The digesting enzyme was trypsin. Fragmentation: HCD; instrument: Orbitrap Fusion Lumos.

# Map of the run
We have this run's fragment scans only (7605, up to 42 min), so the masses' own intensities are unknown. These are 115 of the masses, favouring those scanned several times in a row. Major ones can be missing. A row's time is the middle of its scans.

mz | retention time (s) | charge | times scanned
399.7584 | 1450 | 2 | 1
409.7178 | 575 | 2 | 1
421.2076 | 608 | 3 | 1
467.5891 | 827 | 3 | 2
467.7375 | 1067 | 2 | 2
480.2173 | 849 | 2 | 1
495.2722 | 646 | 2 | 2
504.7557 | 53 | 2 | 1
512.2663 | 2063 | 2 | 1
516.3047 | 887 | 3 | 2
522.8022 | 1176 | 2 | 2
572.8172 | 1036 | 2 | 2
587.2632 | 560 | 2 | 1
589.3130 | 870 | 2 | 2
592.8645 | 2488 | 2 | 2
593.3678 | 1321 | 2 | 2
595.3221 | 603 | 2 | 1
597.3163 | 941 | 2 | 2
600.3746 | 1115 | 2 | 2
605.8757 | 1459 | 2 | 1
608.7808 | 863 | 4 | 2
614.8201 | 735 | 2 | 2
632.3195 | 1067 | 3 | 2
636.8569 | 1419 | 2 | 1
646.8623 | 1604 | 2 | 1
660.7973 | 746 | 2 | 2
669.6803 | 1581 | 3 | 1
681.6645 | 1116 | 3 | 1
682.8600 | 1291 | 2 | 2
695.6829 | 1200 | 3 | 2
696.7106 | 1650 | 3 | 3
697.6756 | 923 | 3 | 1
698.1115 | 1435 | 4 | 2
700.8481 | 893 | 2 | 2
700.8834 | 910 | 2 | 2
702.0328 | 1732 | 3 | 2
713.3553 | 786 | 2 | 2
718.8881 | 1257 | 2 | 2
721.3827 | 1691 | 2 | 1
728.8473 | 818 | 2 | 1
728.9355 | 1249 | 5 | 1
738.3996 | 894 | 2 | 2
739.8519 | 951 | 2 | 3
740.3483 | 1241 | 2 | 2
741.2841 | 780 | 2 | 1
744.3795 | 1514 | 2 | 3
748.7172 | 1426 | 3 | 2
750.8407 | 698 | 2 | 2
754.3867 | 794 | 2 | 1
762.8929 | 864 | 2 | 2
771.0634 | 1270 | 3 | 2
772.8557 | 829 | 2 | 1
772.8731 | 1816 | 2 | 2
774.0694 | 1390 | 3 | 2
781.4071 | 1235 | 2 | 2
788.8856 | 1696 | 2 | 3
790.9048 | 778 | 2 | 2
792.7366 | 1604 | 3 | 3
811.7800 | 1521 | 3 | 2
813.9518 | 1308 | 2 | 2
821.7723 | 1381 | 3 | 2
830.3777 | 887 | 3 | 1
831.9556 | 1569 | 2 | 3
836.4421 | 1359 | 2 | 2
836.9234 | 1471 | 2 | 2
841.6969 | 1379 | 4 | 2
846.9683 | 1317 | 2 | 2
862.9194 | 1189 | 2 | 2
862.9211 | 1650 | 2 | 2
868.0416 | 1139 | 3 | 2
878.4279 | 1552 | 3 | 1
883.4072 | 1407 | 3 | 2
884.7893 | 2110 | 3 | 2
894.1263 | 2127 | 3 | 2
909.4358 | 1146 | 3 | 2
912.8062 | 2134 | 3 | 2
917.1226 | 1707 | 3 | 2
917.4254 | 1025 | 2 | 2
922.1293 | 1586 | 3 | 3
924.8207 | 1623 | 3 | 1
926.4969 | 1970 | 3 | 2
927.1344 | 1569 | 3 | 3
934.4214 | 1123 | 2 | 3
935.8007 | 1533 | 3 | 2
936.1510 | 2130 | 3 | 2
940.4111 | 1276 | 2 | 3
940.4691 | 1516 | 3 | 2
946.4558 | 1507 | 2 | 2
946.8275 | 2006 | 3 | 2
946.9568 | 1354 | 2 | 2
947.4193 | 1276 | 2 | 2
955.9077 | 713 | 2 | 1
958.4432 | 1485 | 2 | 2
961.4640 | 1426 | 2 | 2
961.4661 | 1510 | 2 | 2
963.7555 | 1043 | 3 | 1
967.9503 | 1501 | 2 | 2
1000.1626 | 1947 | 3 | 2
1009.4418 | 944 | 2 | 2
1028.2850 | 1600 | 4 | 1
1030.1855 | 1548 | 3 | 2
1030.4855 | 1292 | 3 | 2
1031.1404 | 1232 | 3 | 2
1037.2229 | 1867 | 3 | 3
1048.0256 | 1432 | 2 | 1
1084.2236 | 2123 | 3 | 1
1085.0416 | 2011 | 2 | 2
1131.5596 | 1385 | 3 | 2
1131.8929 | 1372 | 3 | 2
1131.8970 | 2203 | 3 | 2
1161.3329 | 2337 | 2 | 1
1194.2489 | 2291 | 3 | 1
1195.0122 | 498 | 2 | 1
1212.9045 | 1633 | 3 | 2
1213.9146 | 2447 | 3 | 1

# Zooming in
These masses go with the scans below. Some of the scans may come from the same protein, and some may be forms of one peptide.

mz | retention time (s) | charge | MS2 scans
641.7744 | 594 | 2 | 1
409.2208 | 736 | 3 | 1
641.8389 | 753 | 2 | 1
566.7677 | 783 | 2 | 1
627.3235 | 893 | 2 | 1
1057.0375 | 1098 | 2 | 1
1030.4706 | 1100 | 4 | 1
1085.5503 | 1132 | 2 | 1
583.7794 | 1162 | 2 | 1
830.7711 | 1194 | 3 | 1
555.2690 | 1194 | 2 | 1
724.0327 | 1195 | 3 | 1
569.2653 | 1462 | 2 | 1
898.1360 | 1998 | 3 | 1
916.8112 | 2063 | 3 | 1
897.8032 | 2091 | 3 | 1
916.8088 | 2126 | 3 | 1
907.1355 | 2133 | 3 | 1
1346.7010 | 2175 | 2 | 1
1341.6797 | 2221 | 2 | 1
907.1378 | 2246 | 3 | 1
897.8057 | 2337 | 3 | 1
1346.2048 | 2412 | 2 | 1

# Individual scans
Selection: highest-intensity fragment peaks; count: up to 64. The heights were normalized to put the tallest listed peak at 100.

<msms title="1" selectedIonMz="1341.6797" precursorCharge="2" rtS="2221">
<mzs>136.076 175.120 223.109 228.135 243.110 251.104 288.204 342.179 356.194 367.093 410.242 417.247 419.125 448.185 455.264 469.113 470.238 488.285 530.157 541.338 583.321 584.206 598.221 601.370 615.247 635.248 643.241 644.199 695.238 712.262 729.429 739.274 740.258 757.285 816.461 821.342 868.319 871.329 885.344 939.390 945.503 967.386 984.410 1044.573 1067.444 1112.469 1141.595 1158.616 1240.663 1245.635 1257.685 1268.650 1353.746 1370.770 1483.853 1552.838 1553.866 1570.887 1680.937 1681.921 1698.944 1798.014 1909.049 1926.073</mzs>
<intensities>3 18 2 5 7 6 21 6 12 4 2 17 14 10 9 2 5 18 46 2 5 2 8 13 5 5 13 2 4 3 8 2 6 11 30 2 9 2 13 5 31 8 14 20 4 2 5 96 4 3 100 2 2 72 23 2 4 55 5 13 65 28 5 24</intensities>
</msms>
Peak annotations: 175.120 = y1, 288.204 = y2, 417.247 = y3, 488.285 = y4, 601.370 = y5, 729.429 = y6, 816.461 = y7, 945.503 = y8, 1044.573 = y9, 1158.616 = y10, 1257.685 = y11, 1370.770 = y12, 1483.853 = y13, 1570.887 = y14, 1698.944 = y15, 1798.014 = y16, 1926.073 = y17, 251.104 = b2, 530.157 = b4, 643.241 = b5, 757.285 = b6, 885.344 = b7, 984.410 = b8, 1112.469 = b9, 1141.595 = y10-17, 1240.663 = y11-17, 1353.746 = y12-17, 1553.866 = y14-17, 1680.937 = y15-18, 1681.921 = y15-17, 1909.049 = y17-17, 739.274 = b6-18, 740.258 = b6-17, 868.319 = b7-17, 967.386 = b8-17, 223.109 = a2, 615.247 = a5, 228.135 = int(LN), 243.110 = int(NQ), 342.179 = int(NQV), 356.194 = int(QLN), 367.093 = int(SC[Trioxidation]Q), 455.264 = int(LNQV), 470.238 = int(NQVQ), 136.076 = Y immonium
Best hit: YSC[Trioxidation]QLNQVQSLIVNVESQLAEIR
ID confidence: strong
Other contenders: none

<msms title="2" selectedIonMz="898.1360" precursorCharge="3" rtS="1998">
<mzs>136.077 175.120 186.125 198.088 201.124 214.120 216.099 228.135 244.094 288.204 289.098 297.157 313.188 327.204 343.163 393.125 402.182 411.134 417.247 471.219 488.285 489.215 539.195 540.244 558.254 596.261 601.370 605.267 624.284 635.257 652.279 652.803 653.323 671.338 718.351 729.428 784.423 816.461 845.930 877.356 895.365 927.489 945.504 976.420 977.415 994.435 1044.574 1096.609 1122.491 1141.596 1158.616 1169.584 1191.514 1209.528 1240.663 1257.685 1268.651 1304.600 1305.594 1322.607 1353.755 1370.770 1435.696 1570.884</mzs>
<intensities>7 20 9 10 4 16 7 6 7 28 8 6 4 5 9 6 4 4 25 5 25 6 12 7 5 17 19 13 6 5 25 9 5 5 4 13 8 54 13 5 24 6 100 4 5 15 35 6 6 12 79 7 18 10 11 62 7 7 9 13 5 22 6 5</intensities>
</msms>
Relative to scan 1, the neutral mass is about 10.04 Da heavier. Recurring here: scan 1's y6, y7, y8, y9, y10, y11, y12 and y14. Moved by the same mass: scan 1's b7 to 895.365, b8 to 994.435, b9 to 1122.491.
Peak annotations: 175.120 = y1, 288.204 = y2, 417.247 = y3, 488.285 = y4, 601.370 = y5, 729.428 = y6, 816.461 = y7, 945.504 = y8, 1044.574 = y9, 1158.616 = y10, 1257.685 = y11, 1370.770 = y12, 1570.884 = y14, 411.134 = b3, 539.195 = b4, 652.279 = b5, 895.365 = b7, 994.435 = b8, 1122.491 = b9, 1209.528 = b10, 1322.607 = b11, 1435.696 = b12, 927.489 = y8-18, 1141.596 = y10-17, 1240.663 = y11-17, 1353.755 = y12-17, 393.125 = b3-18, 635.257 = b5-17, 877.356 = b7-18, 976.420 = b8-18, 977.415 = b8-17, 1191.514 = b10-18, 1304.600 = b11-18, 1305.594 = b11-17, 624.284 = a5, 186.125 = int(VN-28), 198.088 = int(QS-18), 201.124 = int(SL), 214.120 = int(VN), 216.099 = int(QS), 228.135 = int(QV), 244.094 = int(N[Deamidated]Q), 289.098 = int(C[Carbamidomethyl]Q), 313.188 = int(VNV), 327.204 = int(IVN), 343.163 = int(N[Deamidated]QV), 402.182 = int(C[Carbamidomethyl]QL), 471.219 = int(N[Deamidated]QVQ), 489.215 = int(SC[Carbamidomethyl]QL), 136.077 = Y immonium
Best hit: YSC[Carbamidomethyl]QLN[Deamidated]QVQSLIVNVESQLAEIR
ID confidence: moderate
Other contenders: YSC[Carbamidomethyl]QLNQ[Deamidated]VQSLIVNVESQLAEIR - very weak
The doubt is over which residue is modified.

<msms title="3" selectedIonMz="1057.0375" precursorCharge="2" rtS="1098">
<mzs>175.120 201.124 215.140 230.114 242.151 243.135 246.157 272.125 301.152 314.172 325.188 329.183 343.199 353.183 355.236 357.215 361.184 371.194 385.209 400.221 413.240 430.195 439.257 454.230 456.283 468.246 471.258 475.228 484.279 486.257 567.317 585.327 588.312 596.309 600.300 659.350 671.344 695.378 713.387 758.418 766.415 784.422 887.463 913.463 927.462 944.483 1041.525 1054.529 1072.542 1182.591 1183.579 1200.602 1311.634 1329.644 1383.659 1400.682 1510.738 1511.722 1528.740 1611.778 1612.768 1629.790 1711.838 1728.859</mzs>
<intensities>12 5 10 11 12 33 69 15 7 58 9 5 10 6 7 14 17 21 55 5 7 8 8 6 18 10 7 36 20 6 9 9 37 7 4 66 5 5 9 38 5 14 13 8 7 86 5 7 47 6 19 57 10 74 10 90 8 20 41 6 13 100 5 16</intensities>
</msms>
Peak annotations: 175.120 = y1, 246.157 = y2, 361.184 = y3, 475.228 = y4, 588.312 = y5, 659.350 = y6, 758.418 = y7, 887.463 = y8, 944.483 = y9, 1072.542 = y10, 1200.602 = y11, 1329.644 = y12, 1400.682 = y13, 1528.740 = y14, 1629.790 = y15, 1728.859 = y16, 243.135 = b2, 314.172 = b3, 385.209 = b4, 484.279 = b5, 585.327 = b6, 713.387 = b7, 784.422 = b8, 913.463 = b9, 1041.525 = b10, 927.462 = y9-17, 1054.529 = y10-18, 1182.591 = y11-18, 1183.579 = y11-17, 1311.634 = y12-18, 1383.659 = y13-17, 1510.738 = y14-18, 1511.722 = y14-17, 1611.778 = y15-18, 1612.768 = y15-17, 1711.838 = y16-17, 567.317 = b6-18, 695.378 = b7-18, 766.415 = b8-18, 215.140 = a2, 357.215 = a4, 456.283 = a5, 201.124 = int(VT), 230.114 = int(TQ), 242.151 = int(AAV), 272.125 = int(EAA), 301.152 = int(TQA), 329.183 = int(VTQ), 343.199 = int(AAVT), 371.194 = int(EAAV), 400.221 = int(AVTQ), 413.240 = int(EVAL), 430.195 = int(TQAE)
Best hit: LEAAVTQAEQQGEVALNDAR
ID confidence: very strong
Other contenders: none

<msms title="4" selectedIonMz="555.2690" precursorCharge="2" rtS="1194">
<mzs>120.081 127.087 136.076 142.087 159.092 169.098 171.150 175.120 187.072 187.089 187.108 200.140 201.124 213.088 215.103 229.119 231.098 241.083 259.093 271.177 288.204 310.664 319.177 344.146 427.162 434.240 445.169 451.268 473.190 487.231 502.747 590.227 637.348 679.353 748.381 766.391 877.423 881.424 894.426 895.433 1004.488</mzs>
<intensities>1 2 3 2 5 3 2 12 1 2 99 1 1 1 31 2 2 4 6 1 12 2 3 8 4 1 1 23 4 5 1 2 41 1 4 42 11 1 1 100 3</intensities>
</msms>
Peak annotations: 175.120 = y1, 288.204 = y2, 451.268 = y3, 637.348 = y4, 319.177 = y4^2, 766.391 = y5, 895.433 = y6, 215.103 = b2, 344.146 = b3, 473.190 = b4, 271.177 = y2-17, 434.240 = y3-17, 310.664 = y4-17^2, 748.381 = y5-18, 877.423 = y6-18, 187.108 = a2, 201.124 = int(VE-28), 229.119 = int(VE), 231.098 = int(EE-28), 241.083 = int(EE-18), 259.093 = int(EE), 136.076 = Y immonium, 159.092 = W immonium
Best hit: DVEEWYIR
ID confidence: very strong
Other contenders: none

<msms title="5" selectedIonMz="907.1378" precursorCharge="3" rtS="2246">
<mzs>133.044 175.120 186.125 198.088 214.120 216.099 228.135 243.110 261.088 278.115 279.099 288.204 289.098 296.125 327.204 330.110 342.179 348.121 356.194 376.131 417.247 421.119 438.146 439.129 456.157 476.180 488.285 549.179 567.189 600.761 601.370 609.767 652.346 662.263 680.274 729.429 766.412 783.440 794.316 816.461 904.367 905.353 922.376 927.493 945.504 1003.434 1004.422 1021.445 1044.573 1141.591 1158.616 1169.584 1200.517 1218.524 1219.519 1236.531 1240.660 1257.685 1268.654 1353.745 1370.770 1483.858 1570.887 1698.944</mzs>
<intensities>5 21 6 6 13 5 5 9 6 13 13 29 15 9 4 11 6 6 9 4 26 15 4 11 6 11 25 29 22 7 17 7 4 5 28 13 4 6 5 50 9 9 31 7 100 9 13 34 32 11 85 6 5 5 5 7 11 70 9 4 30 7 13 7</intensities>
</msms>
Relative to scan 1, this peptide measures about 37.05 Da heavier. Recurring here: scan 1's y8, y9, y10, y11, y12, y13, y14 and y15. Shifted by that mass: that scan's b5 to 680.274, b6 to 794.316, b7 to 922.376, b8 to 1021.445.
Peak annotations: 175.120 = y1, 288.204 = y2, 417.247 = y3, 488.285 = y4, 601.370 = y5, 729.429 = y6, 816.461 = y7, 945.504 = y8, 1044.573 = y9, 1158.616 = y10, 1257.685 = y11, 1370.770 = y12, 1483.858 = y13, 1570.887 = y14, 1698.944 = y15, 279.099 = b2, 439.129 = b3, 567.189 = b4, 680.274 = b5, 794.316 = b6, 922.376 = b7, 1021.445 = b8, 1236.531 = b10, 927.493 = y8-18, 1141.591 = y10-17, 1240.660 = y11-17, 1353.745 = y12-17, 261.088 = b2-18, 421.119 = b3-18, 549.179 = b4-18, 662.263 = b5-18, 904.367 = b7-18, 905.353 = b7-17, 1003.434 = b8-18, 1004.422 = b8-17, 1218.524 = b10-18, 1219.519 = b10-17, 186.125 = int(VN-28), 198.088 = int(QS-18), 214.120 = int(VN), 216.099 = int(QS), 228.135 = int(LN), 243.110 = int(NQ), 289.098 = int(C[Carbamidomethyl]Q), 327.204 = int(IVN), 342.179 = int(NQV), 356.194 = int(QLN), 133.044 = C(cam) immonium
Best hit: YS[Formyl]C[Carbamidomethyl]QLNQVQSLIVNVESQLAEIR
ID confidence: weak
Other contenders: [Formyl]-YSC[Carbamidomethyl]QLNQVQSLIVNVESQLAEIR - very weak
The doubt is over which residue is modified.

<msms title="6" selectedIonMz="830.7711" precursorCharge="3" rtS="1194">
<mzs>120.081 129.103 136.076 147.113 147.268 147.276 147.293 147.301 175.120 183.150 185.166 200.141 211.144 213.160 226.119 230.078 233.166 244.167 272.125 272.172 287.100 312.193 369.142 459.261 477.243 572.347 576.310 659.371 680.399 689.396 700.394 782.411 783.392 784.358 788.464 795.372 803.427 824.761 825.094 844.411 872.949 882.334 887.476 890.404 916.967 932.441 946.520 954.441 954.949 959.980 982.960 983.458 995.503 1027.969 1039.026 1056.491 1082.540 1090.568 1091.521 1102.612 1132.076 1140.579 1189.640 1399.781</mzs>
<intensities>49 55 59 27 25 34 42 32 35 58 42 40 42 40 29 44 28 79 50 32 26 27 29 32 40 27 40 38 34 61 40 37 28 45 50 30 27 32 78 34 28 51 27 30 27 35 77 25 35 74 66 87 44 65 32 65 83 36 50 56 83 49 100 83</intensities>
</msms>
Peak annotations: 175.120 = y1, 946.520 = y8, 1102.612 = y10, 1189.640 = y11, 1399.781 = y13, 700.394 = y13^2, 872.949 = y16^2, 959.980 = y18^2, 1140.579 = y21^2, 211.144 = b2, 312.193 = b3, 459.261 = b4, 572.347 = b5, 659.371 = b6, 803.427 = b8, 1091.521 = b10, 1132.076 = y21-17^2, 183.150 = a2, 824.761 = parent-18^3, 825.094 = parent-17^3, 120.081 = F immonium
Best hit: PLTFISSGC[Carbamidomethyl]QPLSGVSTVC[Carbamidomethyl]KPVR
ID confidence: very strong
Other contenders: none

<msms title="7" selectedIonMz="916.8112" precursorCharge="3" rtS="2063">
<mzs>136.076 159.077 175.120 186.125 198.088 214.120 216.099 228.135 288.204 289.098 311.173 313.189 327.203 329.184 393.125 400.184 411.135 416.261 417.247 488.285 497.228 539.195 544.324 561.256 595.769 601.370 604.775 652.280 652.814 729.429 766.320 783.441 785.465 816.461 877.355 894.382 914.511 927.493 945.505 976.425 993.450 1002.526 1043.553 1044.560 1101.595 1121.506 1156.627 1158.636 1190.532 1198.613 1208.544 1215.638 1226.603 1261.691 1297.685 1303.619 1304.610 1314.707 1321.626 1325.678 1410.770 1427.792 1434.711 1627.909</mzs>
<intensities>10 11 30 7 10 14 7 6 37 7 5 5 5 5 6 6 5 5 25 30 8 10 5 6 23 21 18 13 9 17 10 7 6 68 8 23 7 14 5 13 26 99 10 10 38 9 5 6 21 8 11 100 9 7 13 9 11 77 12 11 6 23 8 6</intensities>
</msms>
Compared with scan 1, this peptide measures about 66.07 Da heavier. Recurring here: scan 1's y1, y2, y3, y4, y5, y6 and y7.
Peak annotations: 175.120 = y1, 288.204 = y2, 417.247 = y3, 488.285 = y4, 601.370 = y5, 729.429 = y6, 816.461 = y7, 1002.526 = y8, 1101.595 = y9, 1215.638 = y10, 1314.707 = y11, 1427.792 = y12, 1627.909 = y14, 411.135 = b3, 539.195 = b4, 652.280 = b5, 766.320 = b6, 894.382 = b7, 993.450 = b8, 1121.506 = b9, 1208.544 = b10, 1321.626 = b11, 1434.711 = b12, 1198.613 = y10-17, 1297.685 = y11-17, 1410.770 = y12-17, 393.125 = b3-18, 877.355 = b7-17, 976.425 = b8-17, 1190.532 = b10-18, 1303.619 = b11-18, 1304.610 = b11-17, 186.125 = int(VN-28), 198.088 = int(QS-18), 214.120 = int(VN), 216.099 = int(QS), 228.135 = int(LN), 289.098 = int(C[Carbamidomethyl]Q), 311.173 = int(QSL-18), 313.189 = int(VNV), 327.203 = int(IVN), 329.184 = int(QSL), 400.184 = int(NVE[Carbamidomethyl]), 136.076 = Y immonium
Best hit: YSC[Carbamidomethyl]QLNQVQSLIVNVE[Carbamidomethyl]SQLAEIR
ID confidence: moderate
Other contenders: none

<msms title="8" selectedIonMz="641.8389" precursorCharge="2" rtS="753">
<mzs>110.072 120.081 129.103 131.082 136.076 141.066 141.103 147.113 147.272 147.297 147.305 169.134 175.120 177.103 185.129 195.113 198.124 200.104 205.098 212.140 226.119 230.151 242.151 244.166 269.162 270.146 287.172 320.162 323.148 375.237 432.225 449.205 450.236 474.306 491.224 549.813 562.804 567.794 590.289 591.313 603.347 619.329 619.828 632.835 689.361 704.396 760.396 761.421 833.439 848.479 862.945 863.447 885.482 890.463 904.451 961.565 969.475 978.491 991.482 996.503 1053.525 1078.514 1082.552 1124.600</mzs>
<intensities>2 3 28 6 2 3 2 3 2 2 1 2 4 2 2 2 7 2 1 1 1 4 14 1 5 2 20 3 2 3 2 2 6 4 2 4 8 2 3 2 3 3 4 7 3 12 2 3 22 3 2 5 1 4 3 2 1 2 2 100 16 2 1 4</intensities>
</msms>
Peak annotations: 175.120 = y1, 375.237 = y3, 474.306 = y4, 603.347 = y5, 704.396 = y6, 833.439 = y7, 996.503 = y8, 1124.600 = y9, 562.804 = y9^2, 287.172 = b2, 450.236 = b3, 978.491 = y8-18, 269.162 = b2-18, 270.146 = b2-17, 432.225 = b3-18, 131.082 = a1, 632.835 = parent-18^2, 136.076 = Y immonium
Best hit: [Carbamidomethyl]-TKYETEVSLR
ID confidence: moderate
Other contenders: none

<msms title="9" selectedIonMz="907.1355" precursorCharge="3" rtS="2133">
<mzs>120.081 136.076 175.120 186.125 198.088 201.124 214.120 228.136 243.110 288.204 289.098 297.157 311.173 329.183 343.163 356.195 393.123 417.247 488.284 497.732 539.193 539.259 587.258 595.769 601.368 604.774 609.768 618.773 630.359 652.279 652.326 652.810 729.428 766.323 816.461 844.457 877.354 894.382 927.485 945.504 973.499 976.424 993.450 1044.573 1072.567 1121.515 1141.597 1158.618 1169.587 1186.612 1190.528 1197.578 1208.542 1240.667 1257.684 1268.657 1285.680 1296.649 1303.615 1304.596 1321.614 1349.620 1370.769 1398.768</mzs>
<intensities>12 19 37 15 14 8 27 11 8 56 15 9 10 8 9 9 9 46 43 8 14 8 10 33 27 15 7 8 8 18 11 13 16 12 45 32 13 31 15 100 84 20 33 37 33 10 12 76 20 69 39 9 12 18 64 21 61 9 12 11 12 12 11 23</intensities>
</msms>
Peak annotations: 175.120 = y1, 288.204 = y2, 417.247 = y3, 488.284 = y4, 601.368 = y5, 729.428 = y6, 844.457 = y7, 973.499 = y8, 1072.567 = y9, 1186.612 = y10, 1285.680 = y11, 1398.768 = y12, 539.193 = b4, 652.279 = b5, 766.323 = b6, 894.382 = b7, 993.450 = b8, 1121.515 = b9, 1208.542 = b10, 1169.587 = y10-17, 1268.657 = y11-17, 393.123 = b3-18, 877.354 = b7-17, 976.424 = b8-17, 1190.528 = b10-18, 1303.615 = b11-18, 1304.596 = b11-17, 186.125 = int(VN-28), 201.124 = int(SL), 214.120 = int(VN), 228.136 = int(LN), 243.110 = int(NQ), 289.098 = int(C[Carbamidomethyl]Q), 311.173 = int(QSL-18), 329.183 = int(QSL), 343.163 = int(NVE), 356.195 = int(QLN), 136.076 = Y immonium
Best hit: YSC[Carbamidomethyl]QLNQVQSLIVNVES[Formyl]QLAEIR
ID confidence: weak
Other contenders: none

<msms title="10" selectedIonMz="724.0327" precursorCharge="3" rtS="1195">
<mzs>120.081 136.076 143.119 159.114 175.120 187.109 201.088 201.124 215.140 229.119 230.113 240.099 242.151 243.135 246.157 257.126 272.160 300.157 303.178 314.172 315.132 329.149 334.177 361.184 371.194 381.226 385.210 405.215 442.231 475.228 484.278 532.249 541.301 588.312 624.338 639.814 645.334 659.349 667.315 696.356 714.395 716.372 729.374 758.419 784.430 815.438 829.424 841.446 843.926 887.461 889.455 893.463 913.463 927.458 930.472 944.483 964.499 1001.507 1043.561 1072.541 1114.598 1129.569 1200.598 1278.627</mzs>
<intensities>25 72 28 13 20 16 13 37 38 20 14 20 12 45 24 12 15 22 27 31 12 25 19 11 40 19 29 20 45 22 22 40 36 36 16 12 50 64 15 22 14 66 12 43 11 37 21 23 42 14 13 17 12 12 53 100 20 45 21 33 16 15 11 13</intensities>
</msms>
Against scan 3, this peptide measures about 57.02 Da heavier. Recurring here: that scan's y4, y5, y6, y7, y8, y9, y10 and y11. Shifted by that mass: that scan's b2 to 300.157, b3 to 371.194, b4 to 442.231, b5 to 541.301, b8 to 841.446.
Peak annotations: 175.120 = y1, 246.157 = y2, 361.184 = y3, 475.228 = y4, 588.312 = y5, 659.349 = y6, 758.419 = y7, 887.461 = y8, 944.483 = y9, 1072.541 = y10, 1200.598 = y11, 300.157 = b2, 371.194 = b3, 442.231 = b4, 541.301 = b5, 841.446 = b8, 927.458 = y9-17, 624.338 = b6-18, 143.119 = a1, 272.160 = a2, 242.151 = int(AAV), 315.132 = int(QGE), 329.149 = int(QAE)
Best hit: [Carbamidomethyl]-LEAAVTQAEQQGEVALNDAR
ID confidence: weak
Other contenders: LE[Carbamidomethyl]AAVTQAEQQGEVALNDAR - very weak
The doubt is over which residue is modified.

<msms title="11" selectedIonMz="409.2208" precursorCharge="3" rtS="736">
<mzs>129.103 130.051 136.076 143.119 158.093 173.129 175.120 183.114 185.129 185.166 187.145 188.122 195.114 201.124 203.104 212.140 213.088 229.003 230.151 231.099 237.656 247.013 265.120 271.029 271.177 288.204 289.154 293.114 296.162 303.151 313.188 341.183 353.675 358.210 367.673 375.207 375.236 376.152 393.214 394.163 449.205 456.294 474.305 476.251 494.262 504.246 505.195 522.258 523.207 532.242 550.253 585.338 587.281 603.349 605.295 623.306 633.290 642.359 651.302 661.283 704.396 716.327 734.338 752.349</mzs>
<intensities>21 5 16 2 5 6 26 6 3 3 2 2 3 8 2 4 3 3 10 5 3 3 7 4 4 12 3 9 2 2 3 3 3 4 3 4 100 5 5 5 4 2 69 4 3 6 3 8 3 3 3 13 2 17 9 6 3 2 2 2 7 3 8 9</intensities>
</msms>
Peak annotations: 175.120 = y1, 288.204 = y2, 375.236 = y3, 188.122 = y3^2, 474.305 = y4, 237.656 = y4^2, 603.349 = y5, 704.396 = y6, 230.151 = b2, 393.214 = b3, 522.258 = b4, 623.306 = b5, 752.349 = b6, 158.093 = y1-17, 271.177 = y2-17, 358.210 = y3-17, 456.294 = y4-18, 585.338 = y5-18, 212.140 = b2-18, 375.207 = b3-18, 504.246 = b4-18, 605.295 = b5-18, 303.151 = b5-18^2, 734.338 = b6-18, 367.673 = b6-18^2, 494.262 = a4, 173.129 = int(SL-28), 183.114 = int(SL-18), 201.124 = int(SL), 203.104 = int(ET-28), 213.088 = int(ET-18), 231.099 = int(ET), 265.120 = int(YE-28), 293.114 = int(YE), 376.152 = int(YET-18), 394.163 = int(YET), 523.207 = int(YETE), 136.076 = Y immonium
Best hit: TKYETEVSLR
ID confidence: very strong
Other contenders: none

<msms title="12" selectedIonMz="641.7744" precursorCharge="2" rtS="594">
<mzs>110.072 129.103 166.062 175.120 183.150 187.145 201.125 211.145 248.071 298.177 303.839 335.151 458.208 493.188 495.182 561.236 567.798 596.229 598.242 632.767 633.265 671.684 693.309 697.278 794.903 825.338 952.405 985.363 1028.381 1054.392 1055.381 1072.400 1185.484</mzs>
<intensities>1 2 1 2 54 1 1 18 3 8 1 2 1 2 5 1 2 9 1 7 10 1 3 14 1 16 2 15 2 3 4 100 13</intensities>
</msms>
Peak annotations: 175.120 = y1, 335.151 = y2, 495.182 = y3, 596.229 = y4, 697.278 = y5, 825.338 = y6, 985.363 = y7, 493.188 = y7^2, 1072.400 = y8, 1185.484 = y9, 211.145 = b2, 298.177 = b3, 458.208 = b4, 1054.392 = y8-18, 1055.381 = y8-17, 183.150 = a2, 632.767 = parent-18^2, 633.265 = parent-17^2, 201.125 = int(IS), 248.071 = int(SC[Carbamidomethyl])
Best hit: PISC[Carbamidomethyl]QTTC[Carbamidomethyl]C[Carbamidomethyl]R
ID confidence: very strong
Other contenders: none

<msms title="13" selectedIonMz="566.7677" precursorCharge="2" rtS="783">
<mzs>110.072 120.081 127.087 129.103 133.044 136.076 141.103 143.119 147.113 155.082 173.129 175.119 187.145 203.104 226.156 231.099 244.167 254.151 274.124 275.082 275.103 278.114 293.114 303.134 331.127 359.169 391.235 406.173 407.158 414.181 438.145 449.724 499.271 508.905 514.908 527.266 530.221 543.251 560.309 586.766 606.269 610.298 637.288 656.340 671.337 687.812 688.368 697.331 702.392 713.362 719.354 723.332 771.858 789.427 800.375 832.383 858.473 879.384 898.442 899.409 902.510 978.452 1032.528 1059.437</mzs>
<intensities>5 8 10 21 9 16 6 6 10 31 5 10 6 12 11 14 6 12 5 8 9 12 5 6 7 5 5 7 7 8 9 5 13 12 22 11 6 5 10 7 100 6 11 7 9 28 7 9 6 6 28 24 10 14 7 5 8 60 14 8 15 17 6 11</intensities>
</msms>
Peak annotations: 175.119 = y1, 606.269 = y5, 719.354 = y6, 879.384 = y7, 978.452 = y8, 155.082 = b2, 254.151 = b3, 414.181 = b4, 527.266 = b5, 127.087 = a2, 226.156 = a3, 499.271 = a5, 133.044 = C(cam) immonium
Best hit: GPVC[Carbamidomethyl]LPSSC[Carbamidomethyl]R
ID confidence: very strong
Other contenders: none

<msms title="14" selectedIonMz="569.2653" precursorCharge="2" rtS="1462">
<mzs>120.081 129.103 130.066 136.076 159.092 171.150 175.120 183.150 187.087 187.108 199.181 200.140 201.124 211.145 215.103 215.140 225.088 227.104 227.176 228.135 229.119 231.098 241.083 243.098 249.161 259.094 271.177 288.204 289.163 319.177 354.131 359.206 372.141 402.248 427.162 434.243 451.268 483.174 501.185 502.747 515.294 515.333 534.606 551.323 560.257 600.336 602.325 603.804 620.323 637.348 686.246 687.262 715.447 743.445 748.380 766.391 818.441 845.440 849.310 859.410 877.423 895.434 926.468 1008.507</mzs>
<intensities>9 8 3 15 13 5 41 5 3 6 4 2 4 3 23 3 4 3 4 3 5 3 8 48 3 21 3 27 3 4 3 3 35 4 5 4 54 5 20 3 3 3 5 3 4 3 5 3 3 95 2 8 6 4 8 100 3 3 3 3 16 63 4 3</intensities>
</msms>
Compared with scan 4, this peptide measures about 27.99 Da heavier. The peaks in common include that scan's y1, y2, y3, y4, y4^2, y5 and y6. Shifted by that mass: scan 4's b2 to 243.098, b3 to 372.141, b4 to 501.185.
Peak annotations: 175.120 = y1, 288.204 = y2, 451.268 = y3, 637.348 = y4, 319.177 = y4^2, 766.391 = y5, 895.434 = y6, 243.098 = b2, 372.141 = b3, 501.185 = b4, 687.262 = b5, 271.177 = y2-17, 434.243 = y3-17, 620.323 = y4-17, 748.380 = y5-18, 877.423 = y6-18, 225.088 = b2-18, 354.131 = b3-18, 483.174 = b4-18, 215.103 = a2, 560.257 = parent-18^2, 201.124 = int(VE-28), 229.119 = int(VE), 231.098 = int(EE-28), 241.083 = int(EE-18), 259.094 = int(EE), 136.076 = Y immonium, 159.092 = W immonium
Best hit: [Formyl]-DVEEWYIR
ID confidence: strong
Other contenders: none

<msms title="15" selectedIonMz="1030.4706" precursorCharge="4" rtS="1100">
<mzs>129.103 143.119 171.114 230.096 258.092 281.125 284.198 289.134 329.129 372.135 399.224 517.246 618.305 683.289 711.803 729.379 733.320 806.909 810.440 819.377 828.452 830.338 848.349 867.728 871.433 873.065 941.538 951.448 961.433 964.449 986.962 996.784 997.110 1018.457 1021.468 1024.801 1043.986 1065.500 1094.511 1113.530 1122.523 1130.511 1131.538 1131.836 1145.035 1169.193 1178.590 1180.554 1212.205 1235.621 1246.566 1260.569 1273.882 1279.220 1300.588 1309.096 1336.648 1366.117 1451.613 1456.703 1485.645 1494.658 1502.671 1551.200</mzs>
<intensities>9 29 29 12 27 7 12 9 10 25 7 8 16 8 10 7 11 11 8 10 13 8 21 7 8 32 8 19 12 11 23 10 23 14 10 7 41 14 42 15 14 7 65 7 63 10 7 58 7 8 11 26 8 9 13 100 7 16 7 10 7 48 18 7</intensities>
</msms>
Peak annotations: 618.305 = y5, 819.377 = y7, 1246.566 = y11, 1456.703 = y13, 806.909 = y14^2, 871.433 = y15^2, 951.448 = y16^2, 986.962 = y17^2, 1043.986 = y18^2, 1094.511 = y19^2, 1145.035 = y20^2, 1180.554 = y21^2, 1260.569 = y22^2, 1309.096 = y23^2, 873.065 = y23^3, 1366.117 = y24^2, 1494.658 = y26^2, 996.784 = y26^3, 1551.200 = y27^2, 1130.511 = y29^3, 1279.220 = y33^3, 171.114 = b2, 284.198 = b3, 399.224 = b4, 1018.457 = b9, 1131.538 = b10, 1502.671 = b13, 1300.588 = y23-17^2, 1113.530 = b10-18, 1485.645 = b13-17, 143.119 = a2, 230.096 = int(PC[Carbamidomethyl]-28), 258.092 = int(PC[Carbamidomethyl]), 289.134 = int(C[Carbamidomethyl]K), 329.129 = int(PC[Carbamidomethyl]A), 372.135 = int(PC[Carbamidomethyl]N), 517.246 = int(DC[Carbamidomethyl]KL), 997.110 = y26^3 iso1
Best hit: GLLDSEDC[Carbamidomethyl]KLPC[Carbamidomethyl]NPC[Carbamidomethyl]ATTNAC[Carbamidomethyl]ERPIGPC[Carbamidomethyl]ISNPC[Carbamidomethyl]VSR
ID confidence: very strong
Other contenders: none

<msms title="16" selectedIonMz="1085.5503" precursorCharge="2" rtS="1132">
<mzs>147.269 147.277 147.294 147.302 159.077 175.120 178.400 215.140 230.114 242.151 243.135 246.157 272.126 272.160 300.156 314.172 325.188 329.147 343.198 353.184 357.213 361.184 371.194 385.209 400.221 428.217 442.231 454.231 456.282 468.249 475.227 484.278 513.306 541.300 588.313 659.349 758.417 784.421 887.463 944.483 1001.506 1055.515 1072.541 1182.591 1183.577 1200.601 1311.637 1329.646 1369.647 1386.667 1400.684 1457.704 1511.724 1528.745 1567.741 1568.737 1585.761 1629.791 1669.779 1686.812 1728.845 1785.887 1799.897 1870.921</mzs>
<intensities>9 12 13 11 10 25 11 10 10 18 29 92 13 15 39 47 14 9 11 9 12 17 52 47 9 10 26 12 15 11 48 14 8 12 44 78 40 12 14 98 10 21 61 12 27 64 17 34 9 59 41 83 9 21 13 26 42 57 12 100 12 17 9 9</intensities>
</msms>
Compared with scan 3, this peptide measures about 57.03 Da heavier. Shared peaks include that scan's y4, y5, y6, y7, y8, y9, y10 and y11. Shifted by that mass: that scan's y12 to 1386.667, y13 to 1457.704, y14 to 1585.761, y15 to 1686.812, y16 to 1785.887.
Peak annotations: 175.120 = y1, 246.157 = y2, 361.184 = y3, 475.227 = y4, 588.313 = y5, 659.349 = y6, 758.417 = y7, 887.463 = y8, 944.483 = y9, 1072.541 = y10, 1200.601 = y11, 1386.667 = y12, 1457.704 = y13, 1585.761 = y14, 1686.812 = y15, 1785.887 = y16, 243.135 = b2, 314.172 = b3, 385.209 = b4, 484.278 = b5, 784.421 = b8, 1055.515 = y10-17, 1182.591 = y11-18, 1183.577 = y11-17, 1369.647 = y12-17, 1567.741 = y14-18, 1568.737 = y14-17, 1669.779 = y15-17, 215.140 = a2, 357.213 = a4, 456.282 = a5, 230.114 = int(TQ), 242.151 = int(AAV), 272.126 = int(EAA), 272.160 = int(AVT), 300.156 = int(EVA), 343.198 = int(AAVT), 371.194 = int(EAAV), 400.221 = int(AVTQ)
Best hit: LEAAVTQAE[Carbamidomethyl]QQGEVALNDAR
ID confidence: moderate
Other contenders: none

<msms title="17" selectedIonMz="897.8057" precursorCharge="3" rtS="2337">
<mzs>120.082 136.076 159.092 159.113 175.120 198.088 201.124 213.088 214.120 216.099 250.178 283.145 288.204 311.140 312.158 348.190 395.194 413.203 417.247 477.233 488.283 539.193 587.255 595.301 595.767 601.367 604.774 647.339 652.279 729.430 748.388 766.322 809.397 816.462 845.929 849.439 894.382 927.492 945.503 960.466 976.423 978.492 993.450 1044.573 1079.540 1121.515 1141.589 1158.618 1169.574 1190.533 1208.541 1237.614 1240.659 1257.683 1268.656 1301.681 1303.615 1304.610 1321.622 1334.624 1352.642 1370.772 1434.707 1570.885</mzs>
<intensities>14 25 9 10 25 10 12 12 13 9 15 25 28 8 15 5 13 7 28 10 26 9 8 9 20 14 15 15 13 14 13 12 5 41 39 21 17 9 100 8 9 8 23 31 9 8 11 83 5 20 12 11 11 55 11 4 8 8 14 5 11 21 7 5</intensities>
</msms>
Compared with scan 1, the neutral mass is about 9.05 Da heavier. Shared peaks include scan 1's y6, y7, y8, y9, y10, y11, y12 and y14. Moved by the same mass: scan 1's b5 to 652.279, b6 to 766.322, b7 to 894.382, b8 to 993.450, b9 to 1121.515.
Peak annotations: 175.120 = y1, 288.204 = y2, 417.247 = y3, 488.283 = y4, 601.367 = y5, 729.430 = y6, 816.462 = y7, 945.503 = y8, 1044.573 = y9, 1158.618 = y10, 1257.683 = y11, 1370.772 = y12, 1570.885 = y14, 539.193 = b4, 652.279 = b5, 766.322 = b6, 894.382 = b7, 993.450 = b8, 1121.515 = b9, 1208.541 = b10, 1321.622 = b11, 1434.707 = b12, 927.492 = y8-18, 1141.589 = y10-17, 1240.659 = y11-17, 976.423 = b8-17, 1190.533 = b10-18, 1303.615 = b11-18, 1304.610 = b11-17, 198.088 = int(QS-18), 201.124 = int(SL), 214.120 = int(VN), 216.099 = int(QS), 136.076 = Y immonium
Best hit: YSC[Carbamidomethyl]QLNQVQSLIVNVESQLAEIR
ID confidence: strong
Other contenders: none
Probable second peptide in the scan: YFPDVTVTWEVDGTTQTTGIENSK/3 at m/z 896.77, with 311.140 = b2, 348.190 = y3, 477.233 = y4, 647.339 = y6, 748.388 = y7, 849.439 = y8

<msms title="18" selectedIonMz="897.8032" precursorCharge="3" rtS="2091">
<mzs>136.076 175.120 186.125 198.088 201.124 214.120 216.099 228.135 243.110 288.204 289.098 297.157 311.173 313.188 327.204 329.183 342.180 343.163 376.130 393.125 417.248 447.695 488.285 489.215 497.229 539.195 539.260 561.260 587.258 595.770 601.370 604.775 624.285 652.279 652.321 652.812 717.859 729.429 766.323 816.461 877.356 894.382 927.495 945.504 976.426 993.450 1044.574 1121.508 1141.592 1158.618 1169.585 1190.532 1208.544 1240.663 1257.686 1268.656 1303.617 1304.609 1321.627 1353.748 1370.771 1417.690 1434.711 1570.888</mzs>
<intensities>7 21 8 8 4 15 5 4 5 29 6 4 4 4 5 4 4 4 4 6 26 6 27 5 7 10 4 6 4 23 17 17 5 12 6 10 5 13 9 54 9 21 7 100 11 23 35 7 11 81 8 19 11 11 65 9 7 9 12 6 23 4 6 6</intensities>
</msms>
Same precursor as scan 17, but 4 min earlier. Recurring here: that scan's y6, y7, y8, y9, y10, y11, y12 and y14.
Peak annotations: 175.120 = y1, 288.204 = y2, 417.248 = y3, 488.285 = y4, 601.370 = y5, 729.429 = y6, 816.461 = y7, 945.504 = y8, 1044.574 = y9, 1158.618 = y10, 1257.686 = y11, 1370.771 = y12, 1570.888 = y14, 539.195 = b4, 652.279 = b5, 766.323 = b6, 894.382 = b7, 993.450 = b8, 1121.508 = b9, 1208.544 = b10, 1321.627 = b11, 1434.711 = b12, 927.495 = y8-18, 1141.592 = y10-17, 1240.663 = y11-17, 1353.748 = y12-17, 393.125 = b3-18, 877.356 = b7-17, 976.426 = b8-17, 1190.532 = b10-18, 1303.617 = b11-18, 1304.609 = b11-17, 1417.690 = b12-17, 624.285 = a5, 186.125 = int(VN-28), 198.088 = int(QS-18), 201.124 = int(SL), 214.120 = int(VN), 216.099 = int(QS), 228.135 = int(LN), 243.110 = int(NQ), 289.098 = int(C[Carbamidomethyl]Q), 311.173 = int(QSL-18), 313.188 = int(VNV), 327.204 = int(IVN), 329.183 = int(QSL), 342.180 = int(NQV), 343.163 = int(NVE), 376.130 = int(SC[Carbamidomethyl]Q), 489.215 = int(SC[Carbamidomethyl]QL), 136.076 = Y immonium
Best hit: YSC[Carbamidomethyl]QLNQVQSLIVNVESQLAEIR
ID confidence: very strong
Other contenders: none

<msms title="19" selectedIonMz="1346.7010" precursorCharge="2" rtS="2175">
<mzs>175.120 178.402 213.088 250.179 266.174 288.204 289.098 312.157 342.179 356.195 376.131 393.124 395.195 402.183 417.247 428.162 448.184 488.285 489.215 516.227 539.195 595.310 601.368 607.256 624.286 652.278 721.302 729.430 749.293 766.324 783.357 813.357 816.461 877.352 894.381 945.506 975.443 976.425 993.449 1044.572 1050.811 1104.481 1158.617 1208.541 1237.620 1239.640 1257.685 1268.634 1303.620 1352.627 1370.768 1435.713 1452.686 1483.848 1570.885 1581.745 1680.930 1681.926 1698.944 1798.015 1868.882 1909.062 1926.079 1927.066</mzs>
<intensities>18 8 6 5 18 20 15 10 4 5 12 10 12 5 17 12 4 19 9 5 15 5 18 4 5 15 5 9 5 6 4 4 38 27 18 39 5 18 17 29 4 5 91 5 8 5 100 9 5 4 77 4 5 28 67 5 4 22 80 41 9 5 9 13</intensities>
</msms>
Peak annotations: 175.120 = y1, 288.204 = y2, 417.247 = y3, 488.285 = y4, 601.368 = y5, 729.430 = y6, 816.461 = y7, 945.506 = y8, 1044.572 = y9, 1158.617 = y10, 1257.685 = y11, 1370.768 = y12, 1483.848 = y13, 1570.885 = y14, 1698.944 = y15, 1798.015 = y16, 1926.079 = y17, 539.195 = b4, 652.278 = b5, 766.324 = b6, 894.381 = b7, 993.449 = b8, 1208.541 = b10, 1680.930 = y15-18, 1681.926 = y15-17, 1909.062 = y17-17, 393.124 = b3-18, 749.293 = b6-17, 877.352 = b7-17, 975.443 = b8-18, 976.425 = b8-17, 1104.481 = b9-17, 1303.620 = b11-18, 624.286 = a5, 289.098 = int(C[Carbamidomethyl]Q), 342.179 = int(NQV), 356.195 = int(QLN), 376.131 = int(SC[Carbamidomethyl]Q), 402.183 = int(C[Carbamidomethyl]QL), 489.215 = int(SC[Carbamidomethyl]QL), 516.227 = int(C[Carbamidomethyl]QLN), 1927.066 = y17 iso1
Best hit: YSC[Carbamidomethyl]QLNQVQSLIVNVESQLAEIR picked at isotope +1
ID confidence: very strong
Other contenders: none

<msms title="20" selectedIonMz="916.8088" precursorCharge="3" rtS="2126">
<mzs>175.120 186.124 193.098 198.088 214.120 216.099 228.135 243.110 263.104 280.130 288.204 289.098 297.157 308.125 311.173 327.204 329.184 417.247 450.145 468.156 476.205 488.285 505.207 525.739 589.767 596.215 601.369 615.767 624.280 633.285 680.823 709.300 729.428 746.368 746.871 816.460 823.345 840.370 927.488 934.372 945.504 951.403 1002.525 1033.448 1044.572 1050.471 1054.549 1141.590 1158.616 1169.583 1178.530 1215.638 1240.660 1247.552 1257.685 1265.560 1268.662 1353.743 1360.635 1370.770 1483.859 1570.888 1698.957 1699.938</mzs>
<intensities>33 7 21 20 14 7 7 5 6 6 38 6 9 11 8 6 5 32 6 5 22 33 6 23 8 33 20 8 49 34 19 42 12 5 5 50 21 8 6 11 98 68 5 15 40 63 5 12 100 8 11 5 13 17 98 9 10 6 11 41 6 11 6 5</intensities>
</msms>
Peak annotations: no assignments
Best hit: not identified

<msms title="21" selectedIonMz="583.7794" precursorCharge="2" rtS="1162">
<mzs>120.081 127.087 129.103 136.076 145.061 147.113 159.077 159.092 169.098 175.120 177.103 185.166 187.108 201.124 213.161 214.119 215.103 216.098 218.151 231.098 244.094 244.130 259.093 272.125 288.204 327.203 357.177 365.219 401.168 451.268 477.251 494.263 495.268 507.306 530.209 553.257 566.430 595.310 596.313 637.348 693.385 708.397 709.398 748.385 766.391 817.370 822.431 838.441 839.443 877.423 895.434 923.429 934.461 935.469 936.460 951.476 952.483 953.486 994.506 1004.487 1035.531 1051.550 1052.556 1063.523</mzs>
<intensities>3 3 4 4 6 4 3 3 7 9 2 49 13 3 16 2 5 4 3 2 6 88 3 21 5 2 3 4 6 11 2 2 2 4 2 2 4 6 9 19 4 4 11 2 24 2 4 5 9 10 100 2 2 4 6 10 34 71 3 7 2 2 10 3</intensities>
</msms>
Peak annotations: 175.120 = y1, 288.204 = y2, 451.268 = y3, 637.348 = y4, 766.391 = y5, 895.434 = y6, 994.506 = y7, 272.125 = b2, 401.168 = b3, 530.209 = b4, 748.385 = y5-18, 877.423 = y6-18, 145.061 = a1, 244.130 = a2, 231.098 = int(EE-28), 259.093 = int(EE), 136.076 = Y immonium, 159.092 = W immonium
Best hit: D[Carbamidomethyl]VEEWYIR
ID confidence: weak
Other contenders: [Carbamidomethyl]-DVEEWYIR - weak
The doubt is over which residue is modified.

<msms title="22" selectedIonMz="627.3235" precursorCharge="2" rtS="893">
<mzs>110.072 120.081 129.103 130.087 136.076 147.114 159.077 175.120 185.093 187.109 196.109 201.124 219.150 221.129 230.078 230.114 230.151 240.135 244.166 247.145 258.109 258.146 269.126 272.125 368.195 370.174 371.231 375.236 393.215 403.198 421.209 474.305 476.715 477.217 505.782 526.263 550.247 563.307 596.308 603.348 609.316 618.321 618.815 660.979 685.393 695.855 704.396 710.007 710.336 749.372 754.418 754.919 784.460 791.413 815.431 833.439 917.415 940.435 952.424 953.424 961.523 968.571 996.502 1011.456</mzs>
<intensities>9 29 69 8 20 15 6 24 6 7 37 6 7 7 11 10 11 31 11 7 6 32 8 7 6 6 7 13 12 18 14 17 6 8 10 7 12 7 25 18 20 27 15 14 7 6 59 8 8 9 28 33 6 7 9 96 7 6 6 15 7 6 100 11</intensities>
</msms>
Compared with scan 11, this peptide measures about 27.99 Da heavier. Shared peaks include scan 11's y1, y3, y4, y5 and y6. Shifted by that mass: scan 11's b2 to 258.146, b3 to 421.209, b4 to 550.247.
Peak annotations: 175.120 = y1, 375.236 = y3, 474.305 = y4, 603.348 = y5, 704.396 = y6, 833.439 = y7, 996.502 = y8, 258.146 = b2, 421.209 = b3, 550.247 = b4, 815.431 = y7-18, 240.135 = b2-18, 403.198 = b3-18, 230.151 = a2, 393.215 = a3, 618.321 = parent-18^2, 618.815 = parent-17^2, 187.109 = int(VS), 201.124 = int(SL), 136.076 = Y immonium
Best hit: [Formyl]-TKYETEVSLR
ID confidence: strong
Other contenders: none

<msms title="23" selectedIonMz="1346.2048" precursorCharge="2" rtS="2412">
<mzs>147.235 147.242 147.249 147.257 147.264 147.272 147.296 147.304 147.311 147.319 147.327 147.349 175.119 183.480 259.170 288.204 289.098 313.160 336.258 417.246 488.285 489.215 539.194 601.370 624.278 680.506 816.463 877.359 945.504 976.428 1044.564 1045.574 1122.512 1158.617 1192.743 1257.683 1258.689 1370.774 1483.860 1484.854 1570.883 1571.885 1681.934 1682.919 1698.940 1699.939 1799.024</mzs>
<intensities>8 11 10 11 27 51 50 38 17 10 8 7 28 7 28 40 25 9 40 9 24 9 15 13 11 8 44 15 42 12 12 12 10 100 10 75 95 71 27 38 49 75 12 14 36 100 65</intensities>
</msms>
Same neutral mass as scan 17, in a different charge state. Shared peaks include scan 17's y5, y7, y8, y9, y10, y11, y12 and y14.
Peak annotations: 175.119 = y1, 288.204 = y2, 417.246 = y3, 488.285 = y4, 601.370 = y5, 816.463 = y7, 945.504 = y8, 1044.564 = y9, 1158.617 = y10, 1257.683 = y11, 1370.774 = y12, 1483.860 = y13, 1570.883 = y14, 1698.940 = y15, 539.194 = b4, 1681.934 = y15-17, 877.359 = b7-17, 976.428 = b8-17, 289.098 = int(C[Carbamidomethyl]Q), 489.215 = int(SC[Carbamidomethyl]QL), 1045.574 = y9 iso1, 1258.689 = y11 iso1, 1484.854 = y13 iso1, 1571.885 = y14 iso1
Best hit: YSC[Carbamidomethyl]QLNQVQSLIVNVESQLAEIR
ID confidence: very strong
Other contenders: none

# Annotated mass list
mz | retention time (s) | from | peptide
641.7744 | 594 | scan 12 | PISC[Carbamidomethyl]QTTC[Carbamidomethyl]C[Carbamidomethyl]R
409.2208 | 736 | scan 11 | TKYETEVSLR
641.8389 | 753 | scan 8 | [Carbamidomethyl]-TKYETEVSLR (uncertain)
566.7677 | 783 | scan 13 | GPVC[Carbamidomethyl]LPSSC[Carbamidomethyl]R
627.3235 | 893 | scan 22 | [Formyl]-TKYETEVSLR
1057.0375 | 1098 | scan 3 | LEAAVTQAEQQGEVALNDAR
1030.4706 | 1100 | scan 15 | GLLDSEDC[Carbamidomethyl]KLPC[Carbamidomethyl]NPC[Carbamidomethyl]ATTNAC[Carbamidomethyl]ERPIGPC[Carbamidomethyl]ISNPC[Carbamidomethyl]VSR
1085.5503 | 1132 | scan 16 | LEAAVTQAE[Carbamidomethyl]QQGEVALNDAR (uncertain)
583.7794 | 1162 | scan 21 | D[Carbamidomethyl]VEEWYIR (site uncertain)
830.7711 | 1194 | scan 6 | PLTFISSGC[Carbamidomethyl]QPLSGVSTVC[Carbamidomethyl]KPVR
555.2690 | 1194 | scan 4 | DVEEWYIR
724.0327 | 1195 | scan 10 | [Carbamidomethyl]-LEAAVTQAEQQGEVALNDAR (uncertain)
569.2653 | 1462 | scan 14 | [Formyl]-DVEEWYIR
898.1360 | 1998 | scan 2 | YSC[Carbamidomethyl]QLN[Deamidated]QVQSLIVNVESQLAEIR (site uncertain)
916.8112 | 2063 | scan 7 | YSC[Carbamidomethyl]QLNQVQSLIVNVE[Carbamidomethyl]SQLAEIR (uncertain)
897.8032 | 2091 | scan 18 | YSC[Carbamidomethyl]QLNQVQSLIVNVESQLAEIR
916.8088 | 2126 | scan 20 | not assigned
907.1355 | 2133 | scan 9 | YSC[Carbamidomethyl]QLNQVQSLIVNVES[Formyl]QLAEIR (only a guess)
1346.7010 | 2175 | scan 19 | YSC[Carbamidomethyl]QLNQVQSLIVNVESQLAEIR picked at isotope +1
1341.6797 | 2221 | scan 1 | YSC[Trioxidation]QLNQVQSLIVNVESQLAEIR
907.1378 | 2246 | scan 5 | YS[Formyl]C[Carbamidomethyl]QLNQVQSLIVNVESQLAEIR (uncertain)
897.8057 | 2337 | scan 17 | YSC[Carbamidomethyl]QLNQVQSLIVNVESQLAEIR
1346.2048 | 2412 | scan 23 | YSC[Carbamidomethyl]QLNQVQSLIVNVESQLAEIR